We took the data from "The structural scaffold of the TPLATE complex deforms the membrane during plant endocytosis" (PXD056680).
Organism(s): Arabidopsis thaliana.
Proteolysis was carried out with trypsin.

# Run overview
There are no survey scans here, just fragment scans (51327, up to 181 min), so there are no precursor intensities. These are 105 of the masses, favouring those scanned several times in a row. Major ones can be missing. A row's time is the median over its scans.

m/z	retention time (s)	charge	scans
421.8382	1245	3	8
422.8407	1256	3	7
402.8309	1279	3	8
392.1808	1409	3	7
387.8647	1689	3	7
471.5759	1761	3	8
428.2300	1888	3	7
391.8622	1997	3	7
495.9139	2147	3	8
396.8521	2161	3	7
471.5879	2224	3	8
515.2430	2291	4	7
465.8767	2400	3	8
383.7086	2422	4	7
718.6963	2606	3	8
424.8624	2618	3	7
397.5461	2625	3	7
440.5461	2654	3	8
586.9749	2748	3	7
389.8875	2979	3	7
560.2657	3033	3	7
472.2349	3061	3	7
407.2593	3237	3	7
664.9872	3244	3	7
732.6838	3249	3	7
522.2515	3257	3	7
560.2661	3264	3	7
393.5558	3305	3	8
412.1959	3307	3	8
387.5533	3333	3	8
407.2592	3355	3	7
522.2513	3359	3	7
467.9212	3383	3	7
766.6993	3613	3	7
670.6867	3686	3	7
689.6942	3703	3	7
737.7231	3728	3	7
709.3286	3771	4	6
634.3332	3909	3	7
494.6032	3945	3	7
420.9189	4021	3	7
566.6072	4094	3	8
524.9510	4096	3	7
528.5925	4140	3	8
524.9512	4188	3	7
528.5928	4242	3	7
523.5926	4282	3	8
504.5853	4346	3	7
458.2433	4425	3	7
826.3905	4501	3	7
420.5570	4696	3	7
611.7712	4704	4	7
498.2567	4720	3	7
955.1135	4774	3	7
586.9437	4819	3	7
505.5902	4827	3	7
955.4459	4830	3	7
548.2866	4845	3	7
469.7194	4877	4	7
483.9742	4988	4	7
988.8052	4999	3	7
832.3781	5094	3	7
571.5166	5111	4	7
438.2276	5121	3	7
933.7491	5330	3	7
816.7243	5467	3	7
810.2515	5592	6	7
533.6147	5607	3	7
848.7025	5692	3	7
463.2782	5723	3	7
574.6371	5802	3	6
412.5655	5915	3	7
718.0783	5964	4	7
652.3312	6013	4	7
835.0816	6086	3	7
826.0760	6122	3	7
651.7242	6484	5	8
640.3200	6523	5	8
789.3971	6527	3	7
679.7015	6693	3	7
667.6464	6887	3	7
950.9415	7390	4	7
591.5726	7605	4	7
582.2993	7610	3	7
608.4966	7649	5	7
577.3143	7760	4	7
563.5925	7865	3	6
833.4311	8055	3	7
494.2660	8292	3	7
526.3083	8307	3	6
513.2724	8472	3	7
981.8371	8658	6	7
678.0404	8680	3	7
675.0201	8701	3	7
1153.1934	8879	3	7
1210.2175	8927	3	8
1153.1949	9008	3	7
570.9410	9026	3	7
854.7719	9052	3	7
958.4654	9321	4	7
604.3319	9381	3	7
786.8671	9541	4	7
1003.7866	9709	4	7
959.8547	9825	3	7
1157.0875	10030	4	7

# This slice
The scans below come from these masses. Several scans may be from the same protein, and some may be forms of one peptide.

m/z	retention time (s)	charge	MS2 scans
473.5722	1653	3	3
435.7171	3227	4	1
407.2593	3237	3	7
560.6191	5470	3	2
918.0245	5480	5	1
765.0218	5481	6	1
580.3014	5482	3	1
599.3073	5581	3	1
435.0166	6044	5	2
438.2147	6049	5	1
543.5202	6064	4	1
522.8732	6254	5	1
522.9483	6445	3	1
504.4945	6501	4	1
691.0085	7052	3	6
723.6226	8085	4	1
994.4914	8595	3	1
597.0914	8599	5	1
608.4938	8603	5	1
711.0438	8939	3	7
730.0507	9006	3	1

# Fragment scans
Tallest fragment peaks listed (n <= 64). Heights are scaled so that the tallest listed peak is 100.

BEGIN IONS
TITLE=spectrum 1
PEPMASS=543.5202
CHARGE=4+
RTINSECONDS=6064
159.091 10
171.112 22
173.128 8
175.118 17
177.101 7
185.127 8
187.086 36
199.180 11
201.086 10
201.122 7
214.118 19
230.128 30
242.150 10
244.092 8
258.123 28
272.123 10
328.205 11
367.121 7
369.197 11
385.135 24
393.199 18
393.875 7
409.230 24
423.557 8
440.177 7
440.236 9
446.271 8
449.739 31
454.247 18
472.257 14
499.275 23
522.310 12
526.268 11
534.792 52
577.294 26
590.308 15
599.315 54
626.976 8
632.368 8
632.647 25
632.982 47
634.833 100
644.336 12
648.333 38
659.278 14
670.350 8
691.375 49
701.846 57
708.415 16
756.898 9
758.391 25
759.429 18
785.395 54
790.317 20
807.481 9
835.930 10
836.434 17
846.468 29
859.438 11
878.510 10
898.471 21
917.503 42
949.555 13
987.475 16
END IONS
Explained peaks: y1 +R (175.12); y3 +HG (369.20); y4 +A (440.24); y5 +H (577.29); y6 +A (648.33); y7 +H (785.40); y7^2 (393.20); y8 +L (898.47); y8^2 (449.74); y9^2 +V (499.28); y10^2 +A (534.79); y11^2 +E (599.32); y12^2 +A (634.83); y12^3 (423.56); y13^2 +L (691.38); y14^2 +M (756.90); y16^2 +TG (835.93); b2 +AW (258.12); b6 (659.28); b7 +M (790.32); y11-H2O^2 (590.31); a2 (230.13); internal-AV (171.11); internal-LA (185.13); internal-AE (201.09); internal-QD (244.09); internal-AEA (272.12); imm. W (159.09); y16^2+i (836.43)
Best hit: AWQDTGMLAEAVLHAHAHGR (confidence 99%)

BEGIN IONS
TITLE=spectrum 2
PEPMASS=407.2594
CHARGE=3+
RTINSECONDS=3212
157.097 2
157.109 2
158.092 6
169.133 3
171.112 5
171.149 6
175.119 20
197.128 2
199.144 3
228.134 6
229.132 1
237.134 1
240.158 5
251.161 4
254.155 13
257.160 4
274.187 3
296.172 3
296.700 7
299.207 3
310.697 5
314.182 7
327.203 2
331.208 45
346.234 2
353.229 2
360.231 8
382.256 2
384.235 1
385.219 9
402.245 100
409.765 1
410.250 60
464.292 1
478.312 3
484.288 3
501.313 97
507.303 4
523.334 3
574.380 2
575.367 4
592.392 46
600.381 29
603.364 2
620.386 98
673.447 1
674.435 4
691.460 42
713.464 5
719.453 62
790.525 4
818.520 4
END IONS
Explained peaks: y1 +R (175.12); y2 +V (274.19); y3 +G (331.21); y4 +A (402.25); y5 +V (501.31); y5^2 (251.16); y6 +V (600.38); y7 +L (713.46); b3 +RPV (353.23); b4 +G (410.25); b5 +P (507.30); b5^2 (254.16); b6 +L (620.39); b6^2 (310.70); b7 +V (719.45); b7^2 (360.23); b8 +V (818.52); b8^2 (409.77); b11^2 +AGV (523.33); y1-H2O (157.11); y1-NH3 (158.09); y2-NH3 (257.16); y3-NH3 (314.18); y4-H2O (384.24); y4-NH3 (385.22); y5-NH3 (484.29); b2-NH3 (237.13); b6-NH3 (603.36); a4 (382.26); a6 (592.39); a7 (691.46); a8 (790.53); internal-VG (157.10); internal-PV-CO (169.13); internal-VA (171.11); internal-VV-CO (171.15); internal-PV (197.13); internal-VV (199.14); internal-VAG (228.13); internal-VVAG (327.20)
Best hit: RPVGPLVVAGVR (confidence 99%)

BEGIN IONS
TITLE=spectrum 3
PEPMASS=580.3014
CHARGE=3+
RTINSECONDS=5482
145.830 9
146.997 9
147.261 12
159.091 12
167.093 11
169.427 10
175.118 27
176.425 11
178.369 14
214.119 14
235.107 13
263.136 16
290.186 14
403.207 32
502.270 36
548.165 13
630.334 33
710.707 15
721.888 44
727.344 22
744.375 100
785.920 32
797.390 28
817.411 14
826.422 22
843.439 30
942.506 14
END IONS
Explained peaks: y1 +R (175.12); y3 +NN (403.21); y4 +V (502.27); y5 +Q (630.33); y6 +N (744.38); y7 +V (843.44); y8 +V (942.51); b7 (797.39); y6-NH3 (727.34); y7-NH3 (826.42); internal-VN (214.12); internal-FS (235.11)
Best hit: YSQFSLAVVNQVNNR (confidence 99%)

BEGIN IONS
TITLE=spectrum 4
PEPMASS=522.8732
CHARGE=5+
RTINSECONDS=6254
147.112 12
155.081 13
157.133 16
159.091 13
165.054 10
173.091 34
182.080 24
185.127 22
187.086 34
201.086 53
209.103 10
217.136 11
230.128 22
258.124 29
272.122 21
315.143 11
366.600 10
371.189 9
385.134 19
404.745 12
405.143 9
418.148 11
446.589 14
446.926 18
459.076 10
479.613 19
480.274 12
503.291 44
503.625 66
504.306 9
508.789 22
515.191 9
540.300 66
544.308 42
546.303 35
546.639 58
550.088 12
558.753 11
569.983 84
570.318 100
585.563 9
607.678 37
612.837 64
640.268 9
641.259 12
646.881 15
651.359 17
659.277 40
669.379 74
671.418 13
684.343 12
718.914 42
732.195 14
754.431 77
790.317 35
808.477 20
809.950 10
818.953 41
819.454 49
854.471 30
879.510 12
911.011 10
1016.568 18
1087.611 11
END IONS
Compared with scan 1, the neutral mass is about 439.28 Da heavier. Recurring here: that scan's b2, b6 and b7. Shifted by that mass, divided by the ion's charge: scan 1's y3 to 808.48 (y7 here), y4 to 879.51 (y8 here), y5 to 1016.57 (y9 here), y6 to 1087.61 (y10 here), y7^2 to 612.84 (y11^2 here).
Explained peaks: y1 +K (147.11); y6 (671.42); y7 +H (808.48); y7^2 (404.75); y8 +A (879.51); y9 +H (1016.57); y9^2 (508.79); y10 +A (1087.61); y10^2 (544.31); y11^2 +H (612.84); y12^2 +L (669.38); y12^3 (446.59); y13^2 +V (718.91); y13^3 (479.61); y14^2 +A (754.43); y14^3 (503.29); y15^2 +E (818.95); y15^3 (546.30); y16^2 +A (854.47); y16^3 (569.98); y17^2 +L (911.01); y17^3 (607.68); y18^3 +M (651.36); b2 +AW (258.12); b6 (659.28); b7 +M (790.32); y15-H2O^2 (809.95); a2 (230.13); internal-LA-CO (157.13); internal-AE-CO (173.09); internal-LA (185.13); internal-AE (201.09); internal-HA (209.10); internal-AEA (272.12); internal-WQ (315.14); internal-AEAV (371.19); internal-DTGM (405.14); imm. W (159.09); y12^3+i (446.93); y14^3+i (503.63); y15^3+i (546.64); y16^3+i (570.32); y15^2+i (819.45)
Best hit: AWQDTGMLAEAVLHAHAHGRPTLK (confidence 99%)

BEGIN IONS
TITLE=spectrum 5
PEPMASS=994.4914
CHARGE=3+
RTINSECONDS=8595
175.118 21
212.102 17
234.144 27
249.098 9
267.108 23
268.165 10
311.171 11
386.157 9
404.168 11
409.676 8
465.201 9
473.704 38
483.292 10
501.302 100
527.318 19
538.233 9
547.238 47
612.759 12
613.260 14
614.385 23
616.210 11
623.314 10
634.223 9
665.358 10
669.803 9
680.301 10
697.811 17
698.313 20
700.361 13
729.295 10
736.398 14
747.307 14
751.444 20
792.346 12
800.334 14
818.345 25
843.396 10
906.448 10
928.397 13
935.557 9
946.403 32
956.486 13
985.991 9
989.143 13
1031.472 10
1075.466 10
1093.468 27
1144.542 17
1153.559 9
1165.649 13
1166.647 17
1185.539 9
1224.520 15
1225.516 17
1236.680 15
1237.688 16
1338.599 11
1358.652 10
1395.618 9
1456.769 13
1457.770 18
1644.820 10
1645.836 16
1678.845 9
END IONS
Explained peaks: y2 +SK (234.14); y5 +PGI (501.30); y6 +L (614.39); y7 +H (751.44); y9 +AL (935.56); y11 +TE (1165.65); y12 +A (1236.68); y14 +GY (1456.77); y16 +GM (1644.82); b2 +EH (267.11); b3 +H (404.17); b5 +DD (634.22); b6 +L (747.31); b7 +A (818.35); b7^2 (409.68); b8 +Q (946.40); b8^2 (473.70); b9 +F (1093.47); b9^2 (547.24); b10 +M (1224.52); b10^2 (612.76); b12^2 +LG (697.81); y5-H2O (483.29); b2-H2O (249.10); b3-H2O (386.16); b5-H2O (616.21); b6-H2O (729.30); b7-H2O (800.33); b8-H2O (928.40); b9-H2O (1075.47); b9-H2O^2 (538.23); internal-LPG (268.17); b10^2+i (613.26); b12^2+i (698.31); y11+i (1166.65); b10+i (1225.52); y12+i (1237.69); y14+i (1457.77); y16+i (1645.84)
Best hit: EHHDDLAQFMLGMGYATEALHLPGISK (confidence 90%)

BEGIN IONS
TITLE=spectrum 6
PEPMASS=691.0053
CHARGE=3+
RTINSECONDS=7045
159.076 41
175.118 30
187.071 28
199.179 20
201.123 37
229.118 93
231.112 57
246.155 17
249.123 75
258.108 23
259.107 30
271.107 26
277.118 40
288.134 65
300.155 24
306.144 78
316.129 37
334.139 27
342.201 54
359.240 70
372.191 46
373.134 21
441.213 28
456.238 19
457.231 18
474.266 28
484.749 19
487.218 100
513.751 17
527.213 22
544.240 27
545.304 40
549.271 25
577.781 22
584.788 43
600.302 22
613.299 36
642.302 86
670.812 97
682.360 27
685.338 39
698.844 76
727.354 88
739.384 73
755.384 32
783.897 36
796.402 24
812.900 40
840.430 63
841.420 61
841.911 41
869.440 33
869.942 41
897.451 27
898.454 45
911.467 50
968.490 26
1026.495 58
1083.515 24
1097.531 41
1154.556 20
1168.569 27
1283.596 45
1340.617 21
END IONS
Explained peaks: y1 +R (175.12); y2 +A (246.16); y3 +I (359.24); y4 +D (474.27); y5 +A (545.30); y6 +H (682.36); y7 +G (739.38); y8 +T (840.43); y9 +A (911.47); y9^2 (456.24); y10 +D (1026.50); y10^2 (513.75); y11 +A (1097.53); y11^2 (549.27); y12 +A (1168.57); y12^2 (584.79); y13 +D (1283.60); y13^2 (642.30); y14^2 +I (698.84); y15^2 +L (755.38); y16^2 +D (812.90); y17^2 +L (869.44); b2 +E(cam)F (334.14); b2-H2O (316.13); b4-H2O (544.24); a1 (159.08); a2 (306.14); internal-DA (187.07); internal-LD-CO (201.12); internal-LD (229.12); internal-DAA (258.11); internal-IDA (300.16); internal-LDL (342.20); internal-DAAD (373.13); internal-DLID (457.23); y17^2+i (869.94)
Best hit: E(cam)FLDLIDAADATGHADIAR (confidence 40%); EFLDLID(cam)AADATGHADIAR (confidence 20%); (cam)-EFLDLIDAADATGHADIAR (confidence 20%)

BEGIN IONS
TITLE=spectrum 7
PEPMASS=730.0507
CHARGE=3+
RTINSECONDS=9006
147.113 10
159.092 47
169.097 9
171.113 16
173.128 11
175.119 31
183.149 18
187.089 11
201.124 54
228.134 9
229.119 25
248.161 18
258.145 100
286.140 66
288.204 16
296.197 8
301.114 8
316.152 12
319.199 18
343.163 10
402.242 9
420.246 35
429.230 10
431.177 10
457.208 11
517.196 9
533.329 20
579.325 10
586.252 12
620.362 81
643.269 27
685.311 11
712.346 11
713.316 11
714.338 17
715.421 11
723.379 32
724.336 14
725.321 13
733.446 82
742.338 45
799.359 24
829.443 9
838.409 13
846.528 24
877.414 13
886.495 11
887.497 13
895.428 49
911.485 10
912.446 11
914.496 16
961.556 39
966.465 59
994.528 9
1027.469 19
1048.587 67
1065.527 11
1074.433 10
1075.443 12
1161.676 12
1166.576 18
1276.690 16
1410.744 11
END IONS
Explained peaks: y1 +K (147.11); y2 +T (248.16); y3 +A (319.20); y4 +T (420.25); y5 +L (533.33); y6 +S (620.36); y7 +L (733.45); y8 +I (846.53); y9 +D (961.56); y10 +S (1048.59); y11 +L (1161.68); y12 +D (1276.69); b2 +DI (229.12); b3 +G (286.14); b5 +QD(cam) (586.25); b6 +G (643.27); b7 +V (742.34); b8 +G (799.36); b9 +L (912.45); b10 +D (1027.47); a2 (201.12); a3 (258.15); a7 (714.34); internal-IG (171.11); internal-QD(cam) (301.11); internal-DLS (316.15); internal-DLSD (431.18); internal-QD(cam)GV (457.21)
Best hit: DIGQD(cam)GVGLDLSDILSLTATK (confidence 30%); (cam)-DIGQDGVGLDLSDILSLTATK (confidence 20%); D(cam)IGQDGVGLDLSDILSLTATK (confidence 15%)

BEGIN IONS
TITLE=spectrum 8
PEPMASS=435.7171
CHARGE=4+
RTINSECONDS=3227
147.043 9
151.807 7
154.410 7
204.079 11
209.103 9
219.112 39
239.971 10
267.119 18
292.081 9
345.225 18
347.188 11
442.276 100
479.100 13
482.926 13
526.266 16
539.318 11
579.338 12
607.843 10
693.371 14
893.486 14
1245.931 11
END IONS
Explained peaks: y3 +GIR (345.23); y4 +P (442.28); y5 +H (579.34); y6 +N (693.37); y6^2 (347.19); y8 +SL (893.49); y10^2 +AI (539.32); y11^2 +H (607.84); y14^3 +MC(cam)A (526.27); a2 (267.12); internal-AH (209.10)
Best hit: YMC(cam)AHAISLNHPGIR (confidence 99%)

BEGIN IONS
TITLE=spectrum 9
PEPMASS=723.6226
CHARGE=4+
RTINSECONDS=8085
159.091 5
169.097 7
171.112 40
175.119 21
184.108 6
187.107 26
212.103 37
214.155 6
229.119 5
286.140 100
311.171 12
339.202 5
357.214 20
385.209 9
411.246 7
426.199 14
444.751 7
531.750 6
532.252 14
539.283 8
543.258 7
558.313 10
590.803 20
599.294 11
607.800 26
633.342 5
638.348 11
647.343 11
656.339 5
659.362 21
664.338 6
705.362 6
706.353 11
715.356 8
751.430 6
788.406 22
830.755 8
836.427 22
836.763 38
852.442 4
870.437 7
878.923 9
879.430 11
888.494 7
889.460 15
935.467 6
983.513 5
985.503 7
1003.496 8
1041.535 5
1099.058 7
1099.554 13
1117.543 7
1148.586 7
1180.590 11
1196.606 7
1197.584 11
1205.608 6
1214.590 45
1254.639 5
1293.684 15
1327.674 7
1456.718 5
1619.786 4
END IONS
Explained peaks: y1 +R (175.12); y3 +VH (411.25); y4 +F (558.31); y5 +T (659.36); y6 +E (788.41); y7 +T (889.46); y8 +N (1003.50); y9 +N (1117.54); y10 +P (1214.59); y10^2 (607.80); y11 +L (1327.67); y11^2 (664.34); y12 +E (1456.72); y13 +Y (1619.79); y14^2 +H (878.92); y15^2 +I (935.47); y17^2 +LV (1041.54); y18^2 +D (1099.06); y19^2 +V (1148.59); y20^2 +N (1205.61); y21^3 +P (836.43); b2 +GL (171.11); b3 +D (286.14); b4 +V (385.21); y20-H2O^2 (1196.61); a4 (357.21); internal-PN-CO (184.11); internal-PN (212.10); internal-LD (229.12); internal-VPN (311.17); internal-DVPN (426.20); internal-PNVDL (539.28); internal-IHYE (543.26); internal-PNVDLV (638.35); y21^3+i (836.76); y14^2+i (879.43); y18^2+i (1099.55)
Best hit: GLDVPNVDLVIHYELPNNTETFVHR (confidence 99%)

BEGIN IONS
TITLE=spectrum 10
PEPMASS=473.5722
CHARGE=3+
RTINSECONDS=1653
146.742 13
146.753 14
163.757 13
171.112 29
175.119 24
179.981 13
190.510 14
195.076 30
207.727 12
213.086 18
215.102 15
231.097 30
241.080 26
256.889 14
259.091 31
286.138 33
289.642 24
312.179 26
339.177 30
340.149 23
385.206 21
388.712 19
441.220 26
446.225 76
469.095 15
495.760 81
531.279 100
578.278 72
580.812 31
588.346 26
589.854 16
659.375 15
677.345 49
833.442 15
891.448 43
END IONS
Explained peaks: y1 +R (175.12); y2 +H (312.18); y3 +E (441.22); y4 +H (578.28); y4^2 (289.64); y5 +V (677.35); y5^2 (339.18); y6^2 +V (388.71); y7 +D (891.45); y7^2 (446.23); y8^2 +V (495.76); y9^2 +A (531.28); y10^2 +V (580.81); b2 +EE (259.09); b2-H2O (241.08); b3-H2O (340.15); a2 (231.10); internal-VA (171.11); internal-VD (215.10); internal-AVD (286.14); internal-VAVD (385.21)
Best hit: EEVAVDVVHEHR (confidence 99%)

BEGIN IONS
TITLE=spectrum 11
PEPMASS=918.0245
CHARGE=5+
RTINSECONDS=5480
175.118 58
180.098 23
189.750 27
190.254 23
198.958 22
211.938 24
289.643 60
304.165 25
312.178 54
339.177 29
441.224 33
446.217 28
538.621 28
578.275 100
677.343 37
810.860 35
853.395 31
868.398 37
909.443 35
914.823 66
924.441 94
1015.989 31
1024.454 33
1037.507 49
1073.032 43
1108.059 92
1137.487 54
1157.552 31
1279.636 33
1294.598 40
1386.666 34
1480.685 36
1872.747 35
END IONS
Explained peaks: y1 +R (175.12); y2 +H (312.18); y3 +E (441.22); y4 +H (578.28); y4^2 (289.64); y5 +V (677.34); y5^2 (339.18); y7^2 +DV (446.22); y17^2 (1015.99); y19^2 +AI (1108.06); y22^2 +DEV (1279.64); b13^2 (810.86)
Best hit: YSLQEDQHQPQHEDYEDEVAIEETPREEVAVDVVHEHR at M+1 (confidence 85%)

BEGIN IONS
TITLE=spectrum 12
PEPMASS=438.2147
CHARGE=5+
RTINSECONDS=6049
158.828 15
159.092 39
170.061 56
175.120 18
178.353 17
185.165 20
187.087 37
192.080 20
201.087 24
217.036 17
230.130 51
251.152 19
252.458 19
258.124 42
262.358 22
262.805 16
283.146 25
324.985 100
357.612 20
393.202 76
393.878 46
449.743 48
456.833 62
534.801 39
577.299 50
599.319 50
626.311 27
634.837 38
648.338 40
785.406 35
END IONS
Relative to scan 1, this peptide measures about 15.99 Da heavier. The peaks in common include that scan's y1, y5, y6, y7^2, y8^2, y10^2, y11^2 and y12^2.
Explained peaks: y1 +R (175.12); y5 (577.30); y6 +A (648.34); y7^2 +H (393.20); y8^2 +L (449.74); y10^2 +AV (534.80); y11^2 +E (599.32); y12^2 +A (634.84); b2 +AW (258.12); a2 (230.13); internal-AE (201.09); internal-LH (251.15); imm. W (159.09)
Best hit: AWQDTGM(ox)LAEAVLHAHAHGR (confidence 90%)

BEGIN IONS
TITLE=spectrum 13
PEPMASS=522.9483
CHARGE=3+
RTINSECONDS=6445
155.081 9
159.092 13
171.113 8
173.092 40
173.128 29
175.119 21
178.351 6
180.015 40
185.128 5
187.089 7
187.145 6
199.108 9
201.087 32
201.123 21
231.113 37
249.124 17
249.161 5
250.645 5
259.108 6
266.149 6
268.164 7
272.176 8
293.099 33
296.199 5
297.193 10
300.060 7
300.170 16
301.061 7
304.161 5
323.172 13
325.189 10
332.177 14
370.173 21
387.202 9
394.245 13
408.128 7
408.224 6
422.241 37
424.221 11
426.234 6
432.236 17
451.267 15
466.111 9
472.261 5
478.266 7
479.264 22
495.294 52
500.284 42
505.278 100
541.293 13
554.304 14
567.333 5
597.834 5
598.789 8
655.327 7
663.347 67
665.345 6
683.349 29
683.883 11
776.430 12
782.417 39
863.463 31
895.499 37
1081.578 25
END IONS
Explained peaks: y1 +R (175.12); y4 +EIH (554.30); y5 +E (683.35); y6 +V (782.42); y7 +L (895.50); y8 +W (1081.58); y8^2 (541.29); y9^2 +I (597.83); y11^2 +AT (683.88); b2 +AE (201.09); a2 (173.09); imm. W (159.09)
Best hit: AEATIWLVEEIHR (confidence 99%)

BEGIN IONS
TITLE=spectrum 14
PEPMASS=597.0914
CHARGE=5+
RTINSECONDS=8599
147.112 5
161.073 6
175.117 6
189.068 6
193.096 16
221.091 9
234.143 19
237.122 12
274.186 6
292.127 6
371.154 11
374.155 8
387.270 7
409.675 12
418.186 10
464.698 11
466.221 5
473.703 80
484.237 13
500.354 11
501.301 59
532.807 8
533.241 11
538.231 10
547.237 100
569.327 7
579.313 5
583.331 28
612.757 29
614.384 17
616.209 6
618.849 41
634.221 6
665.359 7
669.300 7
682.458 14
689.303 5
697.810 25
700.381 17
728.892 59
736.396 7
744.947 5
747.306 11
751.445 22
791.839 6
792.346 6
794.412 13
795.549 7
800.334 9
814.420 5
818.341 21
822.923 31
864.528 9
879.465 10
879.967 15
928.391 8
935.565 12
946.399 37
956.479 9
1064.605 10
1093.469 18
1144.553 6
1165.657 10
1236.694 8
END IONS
Same neutral mass as scan 5, at another charge and at about the same time. The peaks in common include scan 5's b12^2, y2, y5, y6, y7, y9, y11 and y12.
Explained peaks: y1 +K (147.11); y2 +S (234.14); y5 +PGI (501.30); y6 +L (614.38); y7 +H (751.45); y8 +L (864.53); y9 +A (935.57); y10 +E (1064.61); y10^2 (532.81); y11 +T (1165.66); y11^2 (583.33); y12 +A (1236.69); y12^2 (618.85); y13^2 +Y (700.38); y14^2 +G (728.89); y15^2 +M (794.41); y16^2 +G (822.92); y17^2 +L (879.47); b5 (634.22); b6 +L (747.31); b6^2 (374.16); b7 +A (818.34); b7^2 (409.68); b8 +Q (946.40); b8^2 (473.70); b9 +F (1093.47); b9^2 (547.24); b10^2 +M (612.76); b11^2 +L (669.30); b12^2 +G (697.81); b14^2 +MG (791.84); b5-H2O (616.21); b7-H2O (800.33); b8-H2O (928.39); b8-H2O^2 (464.70); b9-H2O^2 (538.23); b12-NH3^2 (689.30); internal-GM-CO (161.07); internal-GM (189.07); internal-GY-CO (193.10); internal-GY (221.09); internal-GYA (292.13); b14^2+i (792.35); y17^2+i (879.97)
Best hit: EHHDDLAQFMLGMGYATEALHLPGISK (confidence 99%)

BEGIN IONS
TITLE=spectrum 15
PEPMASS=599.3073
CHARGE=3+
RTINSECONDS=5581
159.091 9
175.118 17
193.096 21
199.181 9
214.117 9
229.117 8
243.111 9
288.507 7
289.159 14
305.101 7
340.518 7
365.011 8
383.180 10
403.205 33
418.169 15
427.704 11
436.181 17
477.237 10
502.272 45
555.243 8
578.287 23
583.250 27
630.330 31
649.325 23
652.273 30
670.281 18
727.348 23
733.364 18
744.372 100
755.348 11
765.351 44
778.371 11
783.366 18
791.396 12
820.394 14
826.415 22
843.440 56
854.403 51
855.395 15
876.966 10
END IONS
Compared with scan 3, the neutral mass is about 57.02 Da heavier. Recurring here: that scan's y1, y3, y4, y5, y6 and y7. Shifted by that mass: that scan's b7 to 854.40.
Explained peaks: y1 +R (175.12); y2 +N (289.16); y3 +N (403.21); y4 +V (502.27); y5 +Q (630.33); y6 +N (744.37); y7 +V (843.44); b3 +(cam)-YSQ (436.18); b4 +F (583.25); b5 +S (670.28); b6 +L (783.37); b7 +A (854.40); y6-NH3 (727.35); y7-NH3 (826.42); b3-H2O (418.17); b5-H2O (652.27); b6-H2O (765.35); a1 (193.10); internal-VN (214.12)
Best hit: (cam)-YSQFSLAVVNQVNNR (confidence 70%)

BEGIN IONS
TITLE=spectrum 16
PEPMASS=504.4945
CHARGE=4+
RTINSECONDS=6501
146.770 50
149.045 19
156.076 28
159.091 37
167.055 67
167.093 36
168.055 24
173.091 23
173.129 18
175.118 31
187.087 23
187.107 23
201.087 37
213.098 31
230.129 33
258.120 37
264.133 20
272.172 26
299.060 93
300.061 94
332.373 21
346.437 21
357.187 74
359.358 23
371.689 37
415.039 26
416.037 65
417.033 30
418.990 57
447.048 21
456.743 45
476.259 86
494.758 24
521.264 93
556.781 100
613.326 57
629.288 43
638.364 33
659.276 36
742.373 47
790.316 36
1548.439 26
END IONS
Compared with scan 1, the neutral mass is about 156.10 Da lighter. The peaks in common include scan 1's b2, b6 and b7. Moved by the same mass, divided by the ion's charge: that scan's y3 to 213.10 (y2 here), y7 to 629.29 (y6 here), y8 to 742.37 (y7 here), y8^2 to 371.69 (y7^2 here), y10^2 to 456.74 (y9^2 here).
Explained peaks: y2 +HG (213.10); y6 (629.29); y7 +L (742.37); y7^2 (371.69); y9^2 +AV (456.74); y10^2 +E (521.26); y11^2 +A (556.78); y12^2 +L (613.33); b2 +AW (258.12); b6 (659.28); b7 +M (790.32); a2 (230.13); imm. W (159.09)
Best hit: AWQDTGMLAEAVLHAHAHG (confidence 99%)

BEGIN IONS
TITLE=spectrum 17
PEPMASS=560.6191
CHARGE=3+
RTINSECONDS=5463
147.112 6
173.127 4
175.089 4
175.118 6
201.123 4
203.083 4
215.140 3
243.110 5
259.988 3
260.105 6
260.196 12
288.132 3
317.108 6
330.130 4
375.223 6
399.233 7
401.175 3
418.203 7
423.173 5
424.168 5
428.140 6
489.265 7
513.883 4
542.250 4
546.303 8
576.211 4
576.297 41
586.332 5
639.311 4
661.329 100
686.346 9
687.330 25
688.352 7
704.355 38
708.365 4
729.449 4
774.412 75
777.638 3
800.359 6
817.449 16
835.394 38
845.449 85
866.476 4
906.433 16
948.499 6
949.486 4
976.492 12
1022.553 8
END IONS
Explained peaks: y1 +K (147.11); y2 +L (260.20); y3 +D (375.22); y4 +N (489.27); y5 +S (576.30); y6 +Q (704.36); y7 +M (835.39); y7^2 (418.20); y8 +A (906.43); b3 +RLE (399.23); b4 +F (546.30); b5 +D (661.33); b6 +L (774.41); b7 +A (845.45); b8 +M (976.49); y6-H2O (686.35); y6-NH3 (687.33); a7 (817.45); a8 (948.50); internal-AM-CO (175.09); internal-AM (203.08); internal-MQ (260.11); internal-SND (317.11)
Best hit: RLEFDLAMQSNDLK (confidence 99%)

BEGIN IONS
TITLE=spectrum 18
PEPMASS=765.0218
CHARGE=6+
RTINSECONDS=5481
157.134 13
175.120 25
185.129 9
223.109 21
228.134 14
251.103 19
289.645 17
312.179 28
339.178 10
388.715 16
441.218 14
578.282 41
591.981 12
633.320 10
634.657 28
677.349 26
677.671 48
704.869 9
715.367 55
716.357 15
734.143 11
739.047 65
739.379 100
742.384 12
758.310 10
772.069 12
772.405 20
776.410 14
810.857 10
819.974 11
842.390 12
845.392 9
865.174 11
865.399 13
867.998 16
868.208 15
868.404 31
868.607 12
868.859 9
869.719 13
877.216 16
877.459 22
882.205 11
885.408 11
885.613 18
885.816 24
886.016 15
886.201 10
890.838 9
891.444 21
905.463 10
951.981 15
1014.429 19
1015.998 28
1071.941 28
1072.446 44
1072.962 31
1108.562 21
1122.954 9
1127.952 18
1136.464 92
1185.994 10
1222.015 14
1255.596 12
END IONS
Compared with scan 10, this peptide measures about 3166.39 Da heavier. Shared peaks include that scan's y2, y3, y4, y4^2, y5, y5^2, y6^2 and y7.
Explained peaks: y1 +R (175.12); y2 +H (312.18); y3 +E (441.22); y4 +H (578.28); y4^2 (289.65); y5 +V (677.35); y5^2 (339.18); y6^2 +V (388.72); y7 +D (891.44); y16^3 (634.66); y17^2 +E (1016.00); y17^3 (677.67); y18^3 +I (715.37); y19^3 +A (739.05); y20^3 +V (772.07); b2 +YS (251.10); b13^2 (810.86); b16^2 +DYE (1014.43); b17^2 +D (1071.94); b18^2 +E (1136.46); b19^2 +V (1185.99); b18-NH3^2 (1127.95); a2 (223.11); internal-AI-CO (157.13); internal-AI (185.13); y19^3+i (739.38); y20^3+i (772.41); b17^2+i (1072.45)
Best hit: YSLQEDQHQPQHEDYEDEVAIEETPREEVAVDVVHEHR (confidence 90%)

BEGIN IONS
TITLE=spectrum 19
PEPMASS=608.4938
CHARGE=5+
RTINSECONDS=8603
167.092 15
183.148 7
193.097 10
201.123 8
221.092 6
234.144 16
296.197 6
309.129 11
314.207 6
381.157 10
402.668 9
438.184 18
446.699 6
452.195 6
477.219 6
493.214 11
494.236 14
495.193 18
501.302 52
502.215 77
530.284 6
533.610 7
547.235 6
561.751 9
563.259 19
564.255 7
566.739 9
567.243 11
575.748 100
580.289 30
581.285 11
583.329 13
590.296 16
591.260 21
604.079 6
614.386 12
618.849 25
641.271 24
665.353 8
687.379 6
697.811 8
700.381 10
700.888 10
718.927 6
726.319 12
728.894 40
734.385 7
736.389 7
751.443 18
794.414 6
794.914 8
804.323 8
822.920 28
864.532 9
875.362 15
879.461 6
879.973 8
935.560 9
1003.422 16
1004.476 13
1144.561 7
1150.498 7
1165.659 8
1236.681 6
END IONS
Explained peaks: y2 +SK (234.14); y5 +PGI (501.30); y6 +L (614.39); y7 +H (751.44); y8 +L (864.53); y9 +A (935.56); y11 +TE (1165.66); y11^2 (583.33); y12 +A (1236.68); y12^2 (618.85); y13^2 +Y (700.38); y14^2 +G (728.89); y15^2 +M (794.41); y16^2 +G (822.92); y17^2 +L (879.46); b6 (804.32); b6^2 (402.67); b7 +A (875.36); b7^2 (438.18); b8 +Q (1003.42); b8^2 (502.22); b9 +F (1150.50); b9^2 (575.75); b10^2 +M (641.27); b11^2 +L (697.81); b12^2 +G (726.32); b14^3 +MG (547.24); b8-H2O^2 (493.21); b9-H2O^2 (566.74); b9-NH3^2 (567.24); internal-GY-CO (193.10); internal-IS (201.12); internal-GY (221.09); y13^2+i (700.89); y15^2+i (794.91)
Best hit: EHH(cam)DDLAQFMLGMGYATEALHLPGISK (confidence 25%); EH(cam)HDDLAQFMLGMGYATEALHLPGISK (confidence 25%); (cam)-EHHDDLAQFMLGMGYATEALHLPGISK (confidence 10%); E(cam)HHDDLAQFMLGMGYATEALHLPGISK (confidence 5%)

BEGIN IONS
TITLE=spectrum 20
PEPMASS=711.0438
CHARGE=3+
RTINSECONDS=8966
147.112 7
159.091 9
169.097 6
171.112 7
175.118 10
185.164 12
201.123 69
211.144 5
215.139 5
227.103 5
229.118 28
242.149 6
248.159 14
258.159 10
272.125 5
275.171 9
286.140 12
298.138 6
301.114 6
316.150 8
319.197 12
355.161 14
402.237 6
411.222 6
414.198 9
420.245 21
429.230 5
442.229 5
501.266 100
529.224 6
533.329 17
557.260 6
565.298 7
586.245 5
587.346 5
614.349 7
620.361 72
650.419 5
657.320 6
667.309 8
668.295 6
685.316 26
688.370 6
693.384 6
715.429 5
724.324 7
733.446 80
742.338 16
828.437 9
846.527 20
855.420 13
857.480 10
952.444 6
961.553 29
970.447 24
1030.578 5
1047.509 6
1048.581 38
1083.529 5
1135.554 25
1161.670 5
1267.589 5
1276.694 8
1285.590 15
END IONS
Explained peaks: y1 +K (147.11); y2 +T (248.16); y3 +A (319.20); y4 +T (420.25); y5 +L (533.33); y6 +S (620.36); y7 +L (733.45); y8 +I (846.53); y9 +D (961.55); y10 +S (1048.58); y11 +L (1161.67); y12 +D (1276.69); b2 +DI (229.12); b3 +G (286.14); b4 +Q (414.20); b5 +D (529.22); b6 +G (586.25); b7 +V (685.32); b8 +G (742.34); b9 +L (855.42); b10 +D (970.45); b11 +L (1083.53); b13 +SD (1285.59); y4-H2O (402.24); y5-H2O^2 (258.16); y7-H2O (715.43); y10-H2O (1030.58); b7-H2O (667.31); b7-NH3 (668.30); b8-H2O (724.32); b10-H2O (952.44); b13-H2O (1267.59); a2 (201.12); a7 (657.32); internal-IG (171.11); internal-LT (215.14); internal-DGV (272.13); internal-DLS-H2O (298.14); internal-GQD (301.11); internal-DLS (316.15)
Best hit: DIGQDGVGLDLSDILSLTATK (confidence 99%)

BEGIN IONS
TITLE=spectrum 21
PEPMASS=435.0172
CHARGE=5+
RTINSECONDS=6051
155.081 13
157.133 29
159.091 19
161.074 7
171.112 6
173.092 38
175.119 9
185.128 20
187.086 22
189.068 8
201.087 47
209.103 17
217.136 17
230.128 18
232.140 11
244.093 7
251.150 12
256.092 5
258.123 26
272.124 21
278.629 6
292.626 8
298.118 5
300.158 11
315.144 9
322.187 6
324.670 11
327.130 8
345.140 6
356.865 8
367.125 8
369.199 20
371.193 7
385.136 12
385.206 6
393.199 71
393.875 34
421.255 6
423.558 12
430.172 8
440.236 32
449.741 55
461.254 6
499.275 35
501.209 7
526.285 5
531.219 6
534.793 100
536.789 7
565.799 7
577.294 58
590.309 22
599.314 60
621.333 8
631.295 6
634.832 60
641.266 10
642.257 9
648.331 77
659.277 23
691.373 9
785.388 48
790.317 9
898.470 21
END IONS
Same neutral mass as scan 1, at another charge and at about the same time. Shared peaks include scan 1's y8, y8^2, y9^2, y10^2, y11^2, y12^2, y12^3 and y13^2.
Explained peaks: y1 +R (175.12); y2 +G (232.14); y3 +H (369.20); y4 +A (440.24); y5 +H (577.29); y6 +A (648.33); y6^2 (324.67); y7 +H (785.39); y7^2 (393.20); y8 +L (898.47); y8^2 (449.74); y9^2 +V (499.28); y10^2 +A (534.79); y10^3 (356.87); y11^2 +E (599.31); y12^2 +A (634.83); y12^3 (423.56); y13^2 +L (691.37); y13^3 (461.25); b2 +AW (258.12); b4 +QD (501.21); b6 +TG (659.28); b7 +M (790.32); y10-NH3^2 (526.29); y11-H2O^2 (590.31); b6-H2O (641.27); b6-NH3 (642.26); a2 (230.13); internal-LA-CO (157.13); internal-GM-CO (161.07); internal-AV (171.11); internal-AE-CO (173.09); internal-LA (185.13); internal-GM (189.07); internal-AE (201.09); internal-HA (209.10); internal-QD (244.09); internal-LH (251.15); internal-AEA (272.12); internal-EAV (300.16); internal-WQ (315.14); internal-LHA (322.19); internal-QDT-H2O (327.13); internal-QDT (345.14); internal-AEAV (371.19); internal-LAEA (385.21); internal-AVLH (421.26); internal-WQD (430.17); internal-WQDT (531.22); imm. W (159.09)
Best hit: AWQDTGMLAEAVLHAHAHGR (confidence 99%)

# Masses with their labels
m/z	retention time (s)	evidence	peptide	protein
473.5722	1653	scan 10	EEVAVDVVHEHR	hypothetical protein (A0A7G2FK04)
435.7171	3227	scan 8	YMC(cam)AHAISLNHPGIR	TWD40-2
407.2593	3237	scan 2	RPVGPLVVAGVR	TWD40-2
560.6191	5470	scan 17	RLEFDLAMQSNDLK	TWD40-2
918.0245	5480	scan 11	YSLQEDQHQPQHEDYEDEVAIEETPREEVAVDVVHEHR at M+1	hypothetical protein (A0A7G2FK04)
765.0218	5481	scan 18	YSLQEDQHQPQHEDYEDEVAIEETPREEVAVDVVHEHR	hypothetical protein (A0A7G2FK04)
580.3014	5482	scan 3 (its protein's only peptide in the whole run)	YSQFSLAVVNQVNNR	UBP13 (rests on one peptide)
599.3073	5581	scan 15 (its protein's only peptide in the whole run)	(cam)-YSQFSLAVVNQVNNR (uncertain)	UBP13, if the peptide is right (rests on one peptide)
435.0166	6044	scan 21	AWQDTGMLAEAVLHAHAHGR	TWD40-2
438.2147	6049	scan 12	AWQDTGM(ox)LAEAVLHAHAHGR	TWD40-2
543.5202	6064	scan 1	AWQDTGMLAEAVLHAHAHGR	TWD40-2
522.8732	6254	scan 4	AWQDTGMLAEAVLHAHAHGRPTLK	TWD40-2
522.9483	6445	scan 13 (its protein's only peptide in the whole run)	AEATIWLVEEIHR	RDM1 (rests on one peptide)
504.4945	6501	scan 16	AWQDTGMLAEAVLHAHAHG	TWD40-2
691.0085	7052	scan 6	E(cam)FLDLIDAADATGHADIAR (only a guess)	TWD40-2, if the peptide is right
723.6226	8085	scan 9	GLDVPNVDLVIHYELPNNTETFVHR	RH9
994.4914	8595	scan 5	EHHDDLAQFMLGMGYATEALHLPGISK	TWD40-2
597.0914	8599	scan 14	EHHDDLAQFMLGMGYATEALHLPGISK	TWD40-2
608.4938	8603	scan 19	EHH(cam)DDLAQFMLGMGYATEALHLPGISK (only a guess)	TWD40-2, if the peptide is right
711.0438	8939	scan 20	DIGQDGVGLDLSDILSLTATK	TWD40-2
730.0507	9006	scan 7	DIGQD(cam)GVGLDLSDILSLTATK (only a guess)	TWD40-2, if the peptide is right

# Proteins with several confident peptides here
- Scans 1, 2, 4, 5, 8, 12, 14, 16, 17, 20 and 21: 8 peptides of Transducin/WD40 repeat-like superfamily protein (TWD40-2, F4KIH8). These scans cover residues 865-876, 886-900, 923-963, 977-997 and 1101-1124 of its 1377 residues. Scans 6, 7 and 19 may belong here too.
- Scans 10, 11 and 18: 2 peptides of hypothetical protein (AT9943_LOCUS21226, A0A7G2FK04). These scans cover residues 185-222 of its 437 residues.